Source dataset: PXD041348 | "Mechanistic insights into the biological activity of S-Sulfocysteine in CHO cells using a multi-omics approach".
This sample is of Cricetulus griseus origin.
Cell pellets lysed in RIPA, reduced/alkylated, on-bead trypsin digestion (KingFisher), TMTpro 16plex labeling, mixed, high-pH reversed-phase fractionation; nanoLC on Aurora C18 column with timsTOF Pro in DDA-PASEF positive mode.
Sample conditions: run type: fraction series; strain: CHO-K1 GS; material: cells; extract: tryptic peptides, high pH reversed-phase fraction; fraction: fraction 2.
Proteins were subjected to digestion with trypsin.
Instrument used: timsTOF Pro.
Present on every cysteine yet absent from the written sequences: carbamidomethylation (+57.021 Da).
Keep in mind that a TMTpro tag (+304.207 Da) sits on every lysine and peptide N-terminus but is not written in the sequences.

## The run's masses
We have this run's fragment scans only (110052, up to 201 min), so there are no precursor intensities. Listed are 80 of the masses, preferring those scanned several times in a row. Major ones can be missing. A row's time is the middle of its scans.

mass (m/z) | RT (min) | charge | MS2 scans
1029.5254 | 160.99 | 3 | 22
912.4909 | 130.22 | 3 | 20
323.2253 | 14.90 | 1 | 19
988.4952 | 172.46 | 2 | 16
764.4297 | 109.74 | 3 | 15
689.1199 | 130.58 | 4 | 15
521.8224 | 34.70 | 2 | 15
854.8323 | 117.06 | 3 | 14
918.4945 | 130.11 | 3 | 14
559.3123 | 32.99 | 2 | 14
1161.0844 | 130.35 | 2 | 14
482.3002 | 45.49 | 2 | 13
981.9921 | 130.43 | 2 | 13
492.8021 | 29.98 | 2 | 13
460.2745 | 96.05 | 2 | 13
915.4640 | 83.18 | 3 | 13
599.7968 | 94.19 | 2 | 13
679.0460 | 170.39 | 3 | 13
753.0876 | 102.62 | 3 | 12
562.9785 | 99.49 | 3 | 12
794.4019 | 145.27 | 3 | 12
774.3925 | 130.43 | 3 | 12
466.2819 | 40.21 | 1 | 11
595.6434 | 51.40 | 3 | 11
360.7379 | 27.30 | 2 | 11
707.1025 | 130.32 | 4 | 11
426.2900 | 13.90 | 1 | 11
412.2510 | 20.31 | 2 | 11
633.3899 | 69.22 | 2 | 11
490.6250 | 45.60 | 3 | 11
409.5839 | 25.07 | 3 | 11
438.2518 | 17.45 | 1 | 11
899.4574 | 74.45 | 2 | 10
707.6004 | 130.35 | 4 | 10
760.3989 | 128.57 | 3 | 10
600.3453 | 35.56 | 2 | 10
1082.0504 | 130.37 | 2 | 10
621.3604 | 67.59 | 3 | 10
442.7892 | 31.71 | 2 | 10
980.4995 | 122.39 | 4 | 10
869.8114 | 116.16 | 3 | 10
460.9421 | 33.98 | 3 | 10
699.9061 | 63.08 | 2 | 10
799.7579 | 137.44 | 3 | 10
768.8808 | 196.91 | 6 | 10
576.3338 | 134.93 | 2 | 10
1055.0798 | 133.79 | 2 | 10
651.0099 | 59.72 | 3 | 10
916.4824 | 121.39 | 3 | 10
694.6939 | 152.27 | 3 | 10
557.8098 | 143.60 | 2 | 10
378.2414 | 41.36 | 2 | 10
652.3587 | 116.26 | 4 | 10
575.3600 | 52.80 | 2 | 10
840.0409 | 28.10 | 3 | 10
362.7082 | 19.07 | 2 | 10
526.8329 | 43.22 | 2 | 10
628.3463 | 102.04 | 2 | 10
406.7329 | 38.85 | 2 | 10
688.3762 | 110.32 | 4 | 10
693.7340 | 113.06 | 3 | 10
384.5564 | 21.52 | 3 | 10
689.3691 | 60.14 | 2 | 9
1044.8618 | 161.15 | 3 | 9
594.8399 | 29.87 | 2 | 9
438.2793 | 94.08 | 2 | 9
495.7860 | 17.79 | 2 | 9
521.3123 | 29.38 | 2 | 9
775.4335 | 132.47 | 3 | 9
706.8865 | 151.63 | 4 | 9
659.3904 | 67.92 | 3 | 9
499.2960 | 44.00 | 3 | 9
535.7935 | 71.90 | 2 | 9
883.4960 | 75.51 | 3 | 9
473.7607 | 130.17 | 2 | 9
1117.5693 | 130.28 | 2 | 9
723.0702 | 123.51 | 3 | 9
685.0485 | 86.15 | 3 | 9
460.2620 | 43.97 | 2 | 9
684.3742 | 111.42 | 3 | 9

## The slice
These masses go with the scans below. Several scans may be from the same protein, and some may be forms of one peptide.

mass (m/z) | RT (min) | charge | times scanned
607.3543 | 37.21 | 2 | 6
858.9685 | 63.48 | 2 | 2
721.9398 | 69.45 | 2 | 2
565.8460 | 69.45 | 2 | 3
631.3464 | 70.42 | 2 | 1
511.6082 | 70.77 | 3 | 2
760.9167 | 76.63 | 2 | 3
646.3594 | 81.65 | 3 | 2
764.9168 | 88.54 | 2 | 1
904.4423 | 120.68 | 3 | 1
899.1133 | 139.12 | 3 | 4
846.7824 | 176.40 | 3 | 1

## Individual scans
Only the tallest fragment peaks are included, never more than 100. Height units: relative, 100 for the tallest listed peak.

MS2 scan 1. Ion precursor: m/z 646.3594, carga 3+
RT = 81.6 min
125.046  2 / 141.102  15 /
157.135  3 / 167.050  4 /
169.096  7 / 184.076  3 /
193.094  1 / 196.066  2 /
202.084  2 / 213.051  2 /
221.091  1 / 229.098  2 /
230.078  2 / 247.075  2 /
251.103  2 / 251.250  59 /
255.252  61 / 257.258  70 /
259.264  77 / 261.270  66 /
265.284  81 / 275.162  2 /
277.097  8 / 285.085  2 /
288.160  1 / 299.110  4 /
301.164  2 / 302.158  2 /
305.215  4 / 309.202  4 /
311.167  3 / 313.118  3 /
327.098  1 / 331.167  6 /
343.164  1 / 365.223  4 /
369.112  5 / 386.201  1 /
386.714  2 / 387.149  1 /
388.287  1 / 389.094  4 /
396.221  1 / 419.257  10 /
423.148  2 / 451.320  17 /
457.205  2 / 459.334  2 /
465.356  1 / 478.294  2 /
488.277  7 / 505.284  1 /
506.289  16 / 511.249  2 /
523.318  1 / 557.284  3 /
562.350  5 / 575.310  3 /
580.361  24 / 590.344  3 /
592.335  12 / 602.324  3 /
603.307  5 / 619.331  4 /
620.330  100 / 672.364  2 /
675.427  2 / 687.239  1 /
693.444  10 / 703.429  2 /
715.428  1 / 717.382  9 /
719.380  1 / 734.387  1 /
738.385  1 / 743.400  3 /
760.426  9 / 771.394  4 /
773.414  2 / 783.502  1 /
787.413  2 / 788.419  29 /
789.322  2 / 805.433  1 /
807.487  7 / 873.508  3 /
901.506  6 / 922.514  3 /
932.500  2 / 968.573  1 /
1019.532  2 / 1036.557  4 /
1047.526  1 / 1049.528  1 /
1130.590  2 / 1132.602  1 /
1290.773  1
Identified fragments: y1 +K (451.320) | y2 +E (580.361) | y3 +L (693.444) | y4 +N (807.487) | y5 +D (922.514) | y6 +N (1036.557) | b1 +N (419.257) | b2 +S (506.289) | b3 +N (620.330) | b4 +P (717.382) | b5 +A (788.419) | b6 +L (901.506) | y2-H2O (562.350) | y6-NH3 (1019.532) | b2-H2O (488.277) | b3-H2O (602.324) | b3-NH3 (603.307) | b5-NH3 (771.394) | a2 (478.294) | a3 (592.335) | a5 (760.426) | a6 (873.508) | int NPAL (396.221) | int LNDN (457.205) | int PALND (511.249) | cleaved tag (305.215)
Match: NSNPALNDNLEK
Est. probability: 0.99
Protein: Chloride intracellular channel protein (Clic1, A0A9J7HCK9)

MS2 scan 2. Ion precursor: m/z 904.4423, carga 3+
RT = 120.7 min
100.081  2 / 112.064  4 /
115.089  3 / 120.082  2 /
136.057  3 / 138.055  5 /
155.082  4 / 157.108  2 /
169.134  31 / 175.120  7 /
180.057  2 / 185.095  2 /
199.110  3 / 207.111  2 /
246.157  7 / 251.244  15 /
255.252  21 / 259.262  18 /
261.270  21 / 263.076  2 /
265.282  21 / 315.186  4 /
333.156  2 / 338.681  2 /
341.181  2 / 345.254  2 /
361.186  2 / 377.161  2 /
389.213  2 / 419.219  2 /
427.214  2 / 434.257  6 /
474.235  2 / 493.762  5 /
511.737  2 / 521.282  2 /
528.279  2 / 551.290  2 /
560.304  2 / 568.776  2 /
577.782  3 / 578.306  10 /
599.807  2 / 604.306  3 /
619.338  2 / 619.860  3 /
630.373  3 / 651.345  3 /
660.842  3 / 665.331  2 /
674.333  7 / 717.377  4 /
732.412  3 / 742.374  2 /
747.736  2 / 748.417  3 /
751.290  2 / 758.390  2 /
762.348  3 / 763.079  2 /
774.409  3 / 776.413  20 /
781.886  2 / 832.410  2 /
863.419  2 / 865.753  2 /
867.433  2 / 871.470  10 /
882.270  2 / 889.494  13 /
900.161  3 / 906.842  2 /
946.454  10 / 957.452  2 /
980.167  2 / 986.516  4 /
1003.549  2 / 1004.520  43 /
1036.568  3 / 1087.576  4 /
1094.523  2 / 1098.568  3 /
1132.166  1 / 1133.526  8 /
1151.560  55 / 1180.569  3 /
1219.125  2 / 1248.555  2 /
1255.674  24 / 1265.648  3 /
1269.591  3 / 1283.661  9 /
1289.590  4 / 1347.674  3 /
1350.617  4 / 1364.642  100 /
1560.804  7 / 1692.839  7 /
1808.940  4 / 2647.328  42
Identified fragments: y1 +R (175.120) | y2 +A (246.157) | y5 +TQE (604.306) | y6 +I (717.377) | y7 +D (832.410) | y8 +N (946.454) | y10 +SF (1180.569) | y12 +PS (1364.642) | b1 +E (434.257) | b2 +S (521.282) | b3 +G (578.306) | b5 +PT (776.413) | b6 +L (889.494) | b7 +D (1004.520) | b8 +M[Oxidation] (1151.560) | b10 +PV (1347.674) | y1-H2O (157.108) | b3-H2O (560.304) | b5-H2O (758.390) | b6-H2O (871.470) | b7-H2O (986.516) | b8-H2O (1133.526) | a5 (748.417) | int GP (155.082) | F immonium (120.082)
Match: ESGPTLDM[Oxidation]PVPSSFNDITQEAR
Est. probability: 0.99
Protein: Beta-glucuronidase (Gusb, A0A9J7G0H5)

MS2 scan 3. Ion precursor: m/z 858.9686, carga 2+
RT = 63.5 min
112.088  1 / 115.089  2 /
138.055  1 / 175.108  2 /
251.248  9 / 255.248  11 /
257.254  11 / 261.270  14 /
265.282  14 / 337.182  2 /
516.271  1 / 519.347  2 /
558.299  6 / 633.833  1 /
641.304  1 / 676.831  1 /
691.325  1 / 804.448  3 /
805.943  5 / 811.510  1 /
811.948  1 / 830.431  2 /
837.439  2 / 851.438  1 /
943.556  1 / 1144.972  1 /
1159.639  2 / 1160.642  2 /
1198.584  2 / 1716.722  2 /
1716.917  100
Identified fragments: y5 (558.299) | y11 (1198.584) | b2 +TL (519.347) | b6 (943.556) | b8 +TD (1159.639) | precursor (1716.917) | R-NH3 immonium (112.088) | b8 M+1 (1160.642)
Match: TLPQAQTDPAQSR
Est. probability: 0.90
Protein: Homocysteine-responsive endoplasmic reticulum-resident ubiquitin-like domain member 2 protein (Herpud2, A0A061I6F7)

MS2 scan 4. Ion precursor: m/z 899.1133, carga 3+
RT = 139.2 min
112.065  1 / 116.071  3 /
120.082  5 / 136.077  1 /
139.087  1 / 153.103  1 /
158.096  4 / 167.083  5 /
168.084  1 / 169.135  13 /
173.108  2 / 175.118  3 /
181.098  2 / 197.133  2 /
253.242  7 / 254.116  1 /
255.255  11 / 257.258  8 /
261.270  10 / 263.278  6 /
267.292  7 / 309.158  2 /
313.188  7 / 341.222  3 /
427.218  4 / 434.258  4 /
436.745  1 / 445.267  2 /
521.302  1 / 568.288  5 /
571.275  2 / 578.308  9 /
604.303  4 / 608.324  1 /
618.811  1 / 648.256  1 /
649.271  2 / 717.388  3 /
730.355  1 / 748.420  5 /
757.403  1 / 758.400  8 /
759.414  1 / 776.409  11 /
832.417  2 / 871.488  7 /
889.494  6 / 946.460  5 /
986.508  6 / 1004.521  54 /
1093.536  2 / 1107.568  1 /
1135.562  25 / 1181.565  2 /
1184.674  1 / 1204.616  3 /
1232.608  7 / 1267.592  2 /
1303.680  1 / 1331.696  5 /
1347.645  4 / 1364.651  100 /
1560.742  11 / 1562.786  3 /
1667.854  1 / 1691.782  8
Compared with scan 2, this peptide measures about 15.99 Da lighter. The peaks in common include that scan's b6, b7, y1, y5, y6, y7, y8 and y12. Shifted by that mass: that scan's b8 to 1135.562, b10 to 1331.696.
Identified fragments: y1 +R (175.118) | y5 (604.303) | y6 +I (717.388) | y7 +D (832.417) | y8 +N (946.460) | y9 +F (1093.536) | y11 +SS (1267.592) | y12 +P (1364.651) | y14 +PV (1560.742) | y15 +M (1691.782) | b1 +E (434.258) | b3 +SG (578.308) | b5 +PT (776.409) | b6 +L (889.494) | b7 +D (1004.521) | b8 +M (1135.562) | b9 +P (1232.608) | b10 +V (1331.696) | b5-H2O (758.400) | b6-H2O (871.488) | b7-H2O (986.508) | a5 (748.420) | a8 (1107.568) | a9 (1204.616) | a10 (1303.680) | int PTLD (427.218) | F immonium (120.082)
Match: ESGPTLDMPVPSSFNDITQEAR
Est. probability: 0.99
Protein: Beta-glucuronidase (Gusb, A0A9J7G0H5)

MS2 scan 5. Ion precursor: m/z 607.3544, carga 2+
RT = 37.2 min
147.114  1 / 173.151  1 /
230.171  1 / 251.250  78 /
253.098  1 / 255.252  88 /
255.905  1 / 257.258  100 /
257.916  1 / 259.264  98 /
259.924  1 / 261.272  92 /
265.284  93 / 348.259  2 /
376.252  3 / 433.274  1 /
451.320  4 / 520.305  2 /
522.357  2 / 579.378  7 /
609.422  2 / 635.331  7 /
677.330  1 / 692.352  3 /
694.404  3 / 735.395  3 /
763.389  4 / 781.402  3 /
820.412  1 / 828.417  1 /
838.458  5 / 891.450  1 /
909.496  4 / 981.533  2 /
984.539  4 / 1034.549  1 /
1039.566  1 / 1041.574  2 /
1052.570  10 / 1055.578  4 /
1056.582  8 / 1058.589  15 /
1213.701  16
Identified fragments: y1 +K (451.320) | y2 +A (522.357) | y3 +G (579.378) | y4 +D (694.404) | y6 +GS (838.458) | b1 +A (376.252) | b2 +G (433.274) | b3 +S (520.305) | b4 +D (635.331) | b5 +G (692.352) | b6 +A (763.389) | a1 (348.259) | a6 (735.395) | precursor (1213.701)
Match: AGSDGAK
Est. probability: 0.90
Protein: Chloride intracellular channel protein (Clic1, A0A9J7HCK9)

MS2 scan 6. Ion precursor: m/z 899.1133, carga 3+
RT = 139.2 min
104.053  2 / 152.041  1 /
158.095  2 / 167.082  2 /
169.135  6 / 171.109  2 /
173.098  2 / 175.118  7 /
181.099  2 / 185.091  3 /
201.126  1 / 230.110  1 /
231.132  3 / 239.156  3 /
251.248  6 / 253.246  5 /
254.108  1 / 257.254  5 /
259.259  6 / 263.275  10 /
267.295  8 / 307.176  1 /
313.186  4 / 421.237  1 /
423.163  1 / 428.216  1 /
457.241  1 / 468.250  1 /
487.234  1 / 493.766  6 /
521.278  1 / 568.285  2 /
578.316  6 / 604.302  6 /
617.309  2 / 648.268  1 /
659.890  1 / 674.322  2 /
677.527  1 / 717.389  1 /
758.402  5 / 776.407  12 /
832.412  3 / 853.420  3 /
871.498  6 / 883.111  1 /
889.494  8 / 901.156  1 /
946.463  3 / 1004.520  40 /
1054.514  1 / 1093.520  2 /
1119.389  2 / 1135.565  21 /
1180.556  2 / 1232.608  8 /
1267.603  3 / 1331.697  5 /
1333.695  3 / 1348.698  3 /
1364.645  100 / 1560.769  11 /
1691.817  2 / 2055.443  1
Same precursor as scan 4 and at about the same time. Shared peaks include that scan's y6, y7, y8, y9, y11, y12, y14 and y15.
Identified fragments: y1 +R (175.118) | y5 (604.302) | y6 +I (717.389) | y7 +D (832.412) | y8 +N (946.463) | y9 +F (1093.520) | y10 +S (1180.556) | y11 +S (1267.603) | y12 +P (1364.645) | y14 +PV (1560.769) | y15 +M (1691.817) | b3 +ESG (578.316) | b5 +PT (776.407) | b6 +L (889.494) | b7 +D (1004.520) | b8 +M (1135.565) | b9 +P (1232.608) | b10 +V (1331.697) | y1-NH3 (158.095) | y12-NH3++ (674.322) | b5-H2O (758.402) | b6-H2O (871.498) | int PS-H2O (167.082) | int PS (185.091) | M immonium (104.053)
Match: ESGPTLDMPVPSSFNDITQEAR
Est. probability: 0.99
Protein: Beta-glucuronidase (Gusb, A0A9J7G0H5)

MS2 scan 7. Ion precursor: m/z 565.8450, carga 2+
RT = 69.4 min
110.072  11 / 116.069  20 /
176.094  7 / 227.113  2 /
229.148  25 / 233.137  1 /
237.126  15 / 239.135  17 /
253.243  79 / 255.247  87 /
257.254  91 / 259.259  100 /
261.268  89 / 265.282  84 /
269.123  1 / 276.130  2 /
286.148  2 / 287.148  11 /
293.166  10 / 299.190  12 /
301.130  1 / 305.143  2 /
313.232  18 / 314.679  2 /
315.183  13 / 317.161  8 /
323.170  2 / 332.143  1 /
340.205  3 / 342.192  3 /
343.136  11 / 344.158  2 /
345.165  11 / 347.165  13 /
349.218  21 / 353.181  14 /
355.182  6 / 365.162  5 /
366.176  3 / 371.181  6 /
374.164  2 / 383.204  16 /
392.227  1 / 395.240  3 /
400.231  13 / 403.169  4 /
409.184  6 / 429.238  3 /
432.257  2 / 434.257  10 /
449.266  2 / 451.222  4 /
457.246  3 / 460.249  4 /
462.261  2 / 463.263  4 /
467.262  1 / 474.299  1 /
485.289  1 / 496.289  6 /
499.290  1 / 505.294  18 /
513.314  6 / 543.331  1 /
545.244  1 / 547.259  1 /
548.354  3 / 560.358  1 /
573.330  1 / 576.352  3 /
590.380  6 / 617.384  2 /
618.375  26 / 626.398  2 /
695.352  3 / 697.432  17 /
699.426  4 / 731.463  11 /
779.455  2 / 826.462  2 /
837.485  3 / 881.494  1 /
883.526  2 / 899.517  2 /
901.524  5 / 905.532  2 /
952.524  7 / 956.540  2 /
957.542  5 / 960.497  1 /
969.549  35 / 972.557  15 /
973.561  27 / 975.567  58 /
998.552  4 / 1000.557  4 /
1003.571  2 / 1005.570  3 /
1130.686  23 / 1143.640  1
Identified fragments: y3 +PQR (400.231) | y4 +L (513.314) | y5 +I (626.398) | y6 +A (697.432) | y6++ (349.218) | b1 +E (434.257) | b2 +A (505.294) | b3 +I (618.375) | b4 +L (731.463) | y2-NH3 (286.148) | y3-NH3 (383.204) | y4-NH3 (496.289) | a3 (590.380) | precursor (1130.686)
Match: EAILPQR
Est. probability: 0.90
Protein: Beta-glucuronidase (Gusb, A0A9J7G0H5)

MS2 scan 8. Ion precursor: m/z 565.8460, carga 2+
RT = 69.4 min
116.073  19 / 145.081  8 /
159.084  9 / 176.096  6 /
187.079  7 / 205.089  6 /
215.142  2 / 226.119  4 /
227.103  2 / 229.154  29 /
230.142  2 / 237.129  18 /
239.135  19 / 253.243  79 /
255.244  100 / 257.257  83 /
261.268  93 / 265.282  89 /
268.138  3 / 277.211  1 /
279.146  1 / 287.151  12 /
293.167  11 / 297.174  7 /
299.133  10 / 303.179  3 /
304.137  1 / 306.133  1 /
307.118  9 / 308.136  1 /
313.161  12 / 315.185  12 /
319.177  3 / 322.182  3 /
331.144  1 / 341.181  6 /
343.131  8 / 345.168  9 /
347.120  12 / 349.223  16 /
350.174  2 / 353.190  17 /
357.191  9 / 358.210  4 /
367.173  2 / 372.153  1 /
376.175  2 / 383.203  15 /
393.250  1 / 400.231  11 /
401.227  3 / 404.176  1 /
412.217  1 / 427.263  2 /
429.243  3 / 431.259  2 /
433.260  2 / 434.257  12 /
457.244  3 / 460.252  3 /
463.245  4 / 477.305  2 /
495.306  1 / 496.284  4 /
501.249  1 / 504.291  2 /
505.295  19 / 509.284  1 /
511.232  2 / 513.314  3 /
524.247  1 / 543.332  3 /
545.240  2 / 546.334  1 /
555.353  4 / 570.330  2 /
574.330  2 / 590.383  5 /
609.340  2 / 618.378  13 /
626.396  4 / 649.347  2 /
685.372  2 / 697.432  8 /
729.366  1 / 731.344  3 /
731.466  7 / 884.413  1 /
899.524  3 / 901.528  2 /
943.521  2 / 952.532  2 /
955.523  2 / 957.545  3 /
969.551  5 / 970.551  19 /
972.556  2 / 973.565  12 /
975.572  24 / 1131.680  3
The same precursor as scan 7 and at about the same time. Recurring here: scan 7's b2, b3, b4, y3, y4, y5, y6 and y6++.
Identified fragments: y2 +QR (303.179) | y3 +P (400.231) | y4 +L (513.314) | y5 +I (626.396) | y6 +A (697.432) | y6++ (349.223) | b1 +E (434.257) | b2 +A (505.295) | b3 +I (618.378) | b4 +L (731.466) | y3-NH3 (383.203) | y4-H2O (495.306) | y4-NH3 (496.284) | a2 (477.305) | a3 (590.383)
Match: EAILPQR
Est. probability: 0.90
Protein: Beta-glucuronidase (Gusb, A0A9J7G0H5)

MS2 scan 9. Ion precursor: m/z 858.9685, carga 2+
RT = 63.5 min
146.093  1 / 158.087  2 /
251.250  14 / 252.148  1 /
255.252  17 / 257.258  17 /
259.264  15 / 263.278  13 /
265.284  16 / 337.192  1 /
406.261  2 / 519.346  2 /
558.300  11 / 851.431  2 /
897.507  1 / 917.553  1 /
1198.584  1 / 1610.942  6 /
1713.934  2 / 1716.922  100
The same precursor as scan 3 and at about the same time. Recurring here: scan 3's b2, y5 and y11.
Identified fragments: y5 (558.300) | y11 (1198.584) | b1 +T (406.261) | b2 +L (519.346) | precursor (1716.922)
Match: TLPQAQTDPAQSR
Est. probability: 0.90
Protein: Homocysteine-responsive endoplasmic reticulum-resident ubiquitin-like domain member 2 protein (Herpud2, A0A061I6F7)

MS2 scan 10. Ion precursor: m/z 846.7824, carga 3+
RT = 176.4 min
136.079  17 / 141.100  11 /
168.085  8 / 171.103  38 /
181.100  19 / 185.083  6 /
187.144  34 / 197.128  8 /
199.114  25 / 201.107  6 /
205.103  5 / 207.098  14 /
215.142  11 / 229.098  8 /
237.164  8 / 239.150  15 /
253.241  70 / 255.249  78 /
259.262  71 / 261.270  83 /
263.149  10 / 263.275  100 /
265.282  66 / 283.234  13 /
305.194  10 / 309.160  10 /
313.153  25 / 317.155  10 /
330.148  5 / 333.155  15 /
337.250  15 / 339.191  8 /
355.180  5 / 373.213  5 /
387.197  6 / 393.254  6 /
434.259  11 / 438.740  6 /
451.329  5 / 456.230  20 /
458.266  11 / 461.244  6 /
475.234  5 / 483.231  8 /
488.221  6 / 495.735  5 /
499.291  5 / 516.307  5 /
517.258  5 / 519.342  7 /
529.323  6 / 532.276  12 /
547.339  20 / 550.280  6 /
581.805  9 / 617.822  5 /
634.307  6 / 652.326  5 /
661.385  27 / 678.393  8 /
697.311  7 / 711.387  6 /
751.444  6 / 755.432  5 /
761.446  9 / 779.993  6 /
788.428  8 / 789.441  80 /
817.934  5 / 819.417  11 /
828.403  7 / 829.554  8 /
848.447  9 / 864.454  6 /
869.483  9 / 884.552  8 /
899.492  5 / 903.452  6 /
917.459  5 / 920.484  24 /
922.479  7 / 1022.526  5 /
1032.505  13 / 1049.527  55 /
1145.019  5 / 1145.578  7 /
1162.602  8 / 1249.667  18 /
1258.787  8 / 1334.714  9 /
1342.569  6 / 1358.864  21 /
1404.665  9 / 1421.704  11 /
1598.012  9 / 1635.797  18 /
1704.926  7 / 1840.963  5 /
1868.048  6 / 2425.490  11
Identified fragments: -
Match: unassigned
Several fragments fit a peptide of similar m/z: EINQMEISGDITLTSAAPTMI/3 at m/z 847.10, with y4 (461.244) | y5 (532.276) | b2 (547.339) | b3 (661.385) | b4 (789.441) | b5 (920.484) | b6 (1049.527) | b7 (1162.602)

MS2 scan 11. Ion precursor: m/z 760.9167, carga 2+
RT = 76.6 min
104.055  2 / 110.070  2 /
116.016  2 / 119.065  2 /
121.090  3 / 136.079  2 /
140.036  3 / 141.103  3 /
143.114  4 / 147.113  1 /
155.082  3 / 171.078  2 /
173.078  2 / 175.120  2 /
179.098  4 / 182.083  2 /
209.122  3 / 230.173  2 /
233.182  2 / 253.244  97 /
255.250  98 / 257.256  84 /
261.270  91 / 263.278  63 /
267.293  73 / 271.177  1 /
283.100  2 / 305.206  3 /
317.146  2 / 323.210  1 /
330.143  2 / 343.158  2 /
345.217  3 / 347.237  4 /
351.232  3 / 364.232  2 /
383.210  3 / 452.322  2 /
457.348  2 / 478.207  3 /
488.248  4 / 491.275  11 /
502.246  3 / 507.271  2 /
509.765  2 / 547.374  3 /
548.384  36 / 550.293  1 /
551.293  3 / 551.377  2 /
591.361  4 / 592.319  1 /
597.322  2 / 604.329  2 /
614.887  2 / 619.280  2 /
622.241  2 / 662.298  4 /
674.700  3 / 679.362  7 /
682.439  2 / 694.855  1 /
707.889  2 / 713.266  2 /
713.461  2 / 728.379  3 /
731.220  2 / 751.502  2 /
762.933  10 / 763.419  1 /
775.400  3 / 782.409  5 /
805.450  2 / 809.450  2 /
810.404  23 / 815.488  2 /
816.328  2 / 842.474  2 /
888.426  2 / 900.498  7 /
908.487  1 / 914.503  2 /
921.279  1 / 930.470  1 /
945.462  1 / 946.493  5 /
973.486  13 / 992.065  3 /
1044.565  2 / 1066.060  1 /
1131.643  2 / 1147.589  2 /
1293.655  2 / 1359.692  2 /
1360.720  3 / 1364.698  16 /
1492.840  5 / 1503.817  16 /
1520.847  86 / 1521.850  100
Identified fragments: y4 (842.474) | b2 +AD (491.275) | b3 +T (592.319) | b4 +S (679.362) | b5 +M (810.404) | y6-NH3++ (507.271) | M immonium (104.055)
Match: ADTSMYPK
Est. probability: 0.90
Protein: Beta-glucuronidase (Gusb, A0A9J7G0H5)

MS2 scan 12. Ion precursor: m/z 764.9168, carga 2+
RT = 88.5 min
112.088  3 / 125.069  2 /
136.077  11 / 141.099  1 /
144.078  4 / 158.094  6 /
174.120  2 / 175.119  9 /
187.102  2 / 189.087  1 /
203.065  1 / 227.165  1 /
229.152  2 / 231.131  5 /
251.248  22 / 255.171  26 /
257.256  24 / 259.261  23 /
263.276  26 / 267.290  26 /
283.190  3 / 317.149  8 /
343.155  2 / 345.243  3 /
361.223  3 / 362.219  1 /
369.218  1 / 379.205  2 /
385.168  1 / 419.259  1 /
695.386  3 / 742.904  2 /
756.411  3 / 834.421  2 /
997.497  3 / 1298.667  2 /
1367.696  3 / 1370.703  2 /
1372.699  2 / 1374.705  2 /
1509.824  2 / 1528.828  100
Identified fragments: y1 +R (175.119) | y3 +SV (361.223) | y9 (997.497) | b1 +N (419.259) | y1-NH3 (158.094) | precursor-NH3++ (756.411) | precursor (1528.828) | R-NH3 immonium (112.088) | Y immonium (136.077)
Match: NLYGTSIDSVR
Est. probability: 0.90
Protein: Protein PALS1 (Mpp5, G3H1M7)

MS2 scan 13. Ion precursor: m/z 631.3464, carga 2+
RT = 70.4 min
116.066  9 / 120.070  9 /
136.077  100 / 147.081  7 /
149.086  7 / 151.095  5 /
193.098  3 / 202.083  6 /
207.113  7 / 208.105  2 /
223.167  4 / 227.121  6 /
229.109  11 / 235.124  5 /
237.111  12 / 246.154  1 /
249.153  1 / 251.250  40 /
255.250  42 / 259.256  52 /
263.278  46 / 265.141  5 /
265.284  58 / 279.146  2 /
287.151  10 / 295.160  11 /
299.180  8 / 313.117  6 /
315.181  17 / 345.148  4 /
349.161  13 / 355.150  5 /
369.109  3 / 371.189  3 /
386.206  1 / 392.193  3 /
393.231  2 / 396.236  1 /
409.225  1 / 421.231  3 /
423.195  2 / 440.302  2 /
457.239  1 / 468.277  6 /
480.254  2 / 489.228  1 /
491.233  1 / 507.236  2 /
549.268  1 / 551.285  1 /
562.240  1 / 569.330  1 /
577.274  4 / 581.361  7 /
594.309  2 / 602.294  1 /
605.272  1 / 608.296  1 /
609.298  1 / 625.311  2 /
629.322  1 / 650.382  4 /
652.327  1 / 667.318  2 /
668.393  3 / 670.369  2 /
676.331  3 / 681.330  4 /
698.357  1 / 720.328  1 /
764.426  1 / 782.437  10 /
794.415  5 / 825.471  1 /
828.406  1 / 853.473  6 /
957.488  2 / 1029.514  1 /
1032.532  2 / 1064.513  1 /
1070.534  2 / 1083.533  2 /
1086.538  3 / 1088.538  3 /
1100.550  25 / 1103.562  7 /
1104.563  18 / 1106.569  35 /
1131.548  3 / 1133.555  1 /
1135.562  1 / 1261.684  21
Identified fragments: y2 +AR (246.154) | y4 +AY (480.254) | y6 +SN (681.330) | y7 +L (794.415) | b1 +Y (468.277) | b2 +L (581.361) | b3 +S (668.393) | b4 +N (782.437) | b5 +A (853.473) | y3-NH3 (392.193) | y5-NH3 (577.274) | b3-H2O (650.382) | b4-H2O (764.426) | precursor (1261.684) | int LSNA (386.206) | Y immonium (136.077)
Match: YLSNAYAR
Est. probability: 0.99
Protein: Chloride intracellular channel protein (Clic1, A0A9J7HCK9)

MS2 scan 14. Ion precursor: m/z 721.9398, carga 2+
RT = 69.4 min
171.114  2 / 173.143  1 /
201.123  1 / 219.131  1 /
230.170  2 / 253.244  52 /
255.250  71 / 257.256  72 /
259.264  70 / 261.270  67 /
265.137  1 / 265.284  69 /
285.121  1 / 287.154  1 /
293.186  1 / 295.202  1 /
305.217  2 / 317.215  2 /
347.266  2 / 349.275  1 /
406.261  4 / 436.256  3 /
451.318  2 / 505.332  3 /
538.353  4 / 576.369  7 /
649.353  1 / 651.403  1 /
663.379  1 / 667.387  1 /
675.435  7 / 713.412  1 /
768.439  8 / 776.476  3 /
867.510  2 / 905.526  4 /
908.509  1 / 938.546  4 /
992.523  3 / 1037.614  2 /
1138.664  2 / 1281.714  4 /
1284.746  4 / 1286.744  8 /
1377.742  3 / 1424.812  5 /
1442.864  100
Identified fragments: y1 +K (451.318) | y2 +S (538.353) | y3 +E (667.387) | y4 +T (768.439) | y5 +V (867.510) | y6 +A (938.546) | y7 +V (1037.614) | b1 +T (406.261) | b2 +V (505.332) | b3 +A (576.369) | b4 +V (675.435) | b5 +T (776.476) | b6 +E (905.526) | precursor (1442.864)
Match: TVAVTESK
Est. probability: 0.90
Protein: Beta-glucuronidase (Gusb, A0A9J7G0H5)

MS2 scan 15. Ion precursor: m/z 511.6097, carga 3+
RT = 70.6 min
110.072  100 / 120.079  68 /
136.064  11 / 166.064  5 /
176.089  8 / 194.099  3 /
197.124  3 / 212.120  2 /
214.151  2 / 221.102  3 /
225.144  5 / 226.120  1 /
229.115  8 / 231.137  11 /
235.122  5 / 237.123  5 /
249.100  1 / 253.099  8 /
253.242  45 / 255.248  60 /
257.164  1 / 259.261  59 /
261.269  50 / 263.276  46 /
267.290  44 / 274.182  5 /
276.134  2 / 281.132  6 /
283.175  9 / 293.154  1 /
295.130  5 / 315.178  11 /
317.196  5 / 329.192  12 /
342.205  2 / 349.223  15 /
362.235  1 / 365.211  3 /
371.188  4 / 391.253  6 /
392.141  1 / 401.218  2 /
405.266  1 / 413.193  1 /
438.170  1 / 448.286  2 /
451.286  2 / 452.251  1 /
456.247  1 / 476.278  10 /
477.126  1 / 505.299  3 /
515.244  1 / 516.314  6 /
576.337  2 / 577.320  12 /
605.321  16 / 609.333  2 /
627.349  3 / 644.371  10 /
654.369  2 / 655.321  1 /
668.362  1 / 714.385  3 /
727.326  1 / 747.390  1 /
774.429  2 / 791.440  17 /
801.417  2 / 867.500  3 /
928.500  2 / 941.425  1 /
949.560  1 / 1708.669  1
Identified fragments: y4 (516.314) | y5 +Q (644.371) | y6 +F (791.440) | y7 +H (928.500) | b1 +G (362.235) | b2 +N (476.278) | b3 +E (605.321) | y5-NH3 (627.349) | a2 (448.286) | a3 (577.320) | int HFQ (413.193) | H immonium (110.072) | F immonium (120.079)
Match: GNEHFQLEVR
Est. probability: 0.99
Protein: Beta-glucuronidase (Gusb, A0A9J7G0H5)

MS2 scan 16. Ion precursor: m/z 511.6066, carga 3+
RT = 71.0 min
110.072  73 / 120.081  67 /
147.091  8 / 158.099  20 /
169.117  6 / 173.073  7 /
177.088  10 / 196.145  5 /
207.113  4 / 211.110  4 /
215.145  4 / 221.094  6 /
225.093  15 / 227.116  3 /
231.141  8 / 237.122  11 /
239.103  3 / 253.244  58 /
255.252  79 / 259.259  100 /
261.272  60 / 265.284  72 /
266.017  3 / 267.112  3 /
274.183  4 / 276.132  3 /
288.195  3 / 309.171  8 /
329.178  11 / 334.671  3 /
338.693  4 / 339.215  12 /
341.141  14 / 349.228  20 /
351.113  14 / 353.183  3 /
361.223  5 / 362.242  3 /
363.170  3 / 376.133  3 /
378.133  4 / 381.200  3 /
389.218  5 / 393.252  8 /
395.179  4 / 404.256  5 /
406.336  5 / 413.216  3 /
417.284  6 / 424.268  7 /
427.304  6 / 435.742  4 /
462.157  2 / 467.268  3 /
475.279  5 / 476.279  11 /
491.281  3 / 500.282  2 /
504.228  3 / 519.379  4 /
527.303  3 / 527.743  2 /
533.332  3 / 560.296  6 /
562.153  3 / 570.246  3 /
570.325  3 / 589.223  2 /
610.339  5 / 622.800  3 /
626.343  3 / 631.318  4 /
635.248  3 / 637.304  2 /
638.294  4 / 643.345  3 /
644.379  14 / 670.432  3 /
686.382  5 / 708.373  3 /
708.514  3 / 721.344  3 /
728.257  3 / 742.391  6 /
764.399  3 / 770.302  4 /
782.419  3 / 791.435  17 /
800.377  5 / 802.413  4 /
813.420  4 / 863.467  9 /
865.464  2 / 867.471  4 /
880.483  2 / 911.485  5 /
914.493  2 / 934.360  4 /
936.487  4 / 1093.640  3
The same precursor as scan 15 and at about the same time. Shared peaks include that scan's b1, b2, y5 and y6.
Identified fragments: y2 +VR (274.183) | y5 +QLE (644.379) | y6 +F (791.435) | b1 +G (362.242) | b2 +N (476.279) | b4 +EH (742.391) | y7-NH3 (911.485) | H immonium (110.072) | F immonium (120.081)
Match: GNEHFQLEVR
Est. probability: 0.80
Protein: Beta-glucuronidase (Gusb, A0A9J7G0H5), if the peptide is right

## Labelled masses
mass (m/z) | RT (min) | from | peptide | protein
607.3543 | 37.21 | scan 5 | AGSDGAK | Clic1
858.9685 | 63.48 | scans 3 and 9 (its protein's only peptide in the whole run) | TLPQAQTDPAQSR | Herpud2 (rests on one peptide)
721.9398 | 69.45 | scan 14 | TVAVTESK | Gusb
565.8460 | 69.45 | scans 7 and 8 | EAILPQR | Gusb
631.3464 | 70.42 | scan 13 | YLSNAYAR | Clic1
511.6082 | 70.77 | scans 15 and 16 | GNEHFQLEVR | Gusb
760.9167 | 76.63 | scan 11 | ADTSMYPK | Gusb
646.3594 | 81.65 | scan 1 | NSNPALNDNLEK | Clic1
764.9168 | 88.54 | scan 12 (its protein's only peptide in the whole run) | NLYGTSIDSVR | Mpp5 (rests on one peptide)
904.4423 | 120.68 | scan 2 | ESGPTLDM[Oxidation]PVPSSFNDITQEAR | Gusb
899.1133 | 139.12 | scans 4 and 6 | ESGPTLDMPVPSSFNDITQEAR | Gusb
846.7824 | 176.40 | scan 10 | unassigned | -

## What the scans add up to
- Scans 1, 5 and 13: 3 peptides of Chloride intracellular channel protein (Clic1, A0A9J7HCK9). These scans cover residues 14-20, 131-142 and 220-227 of its 252 residues.
- Scans 2, 4, 6, 7, 8, 11, 14 and 15: 5 peptides of Beta-glucuronidase (Gusb, A0A9J7G0H5). These scans cover residues 86-107, 120-126, 205-212, 267-276 and 340-347 of its 676 residues. Scan 16 may belong here too.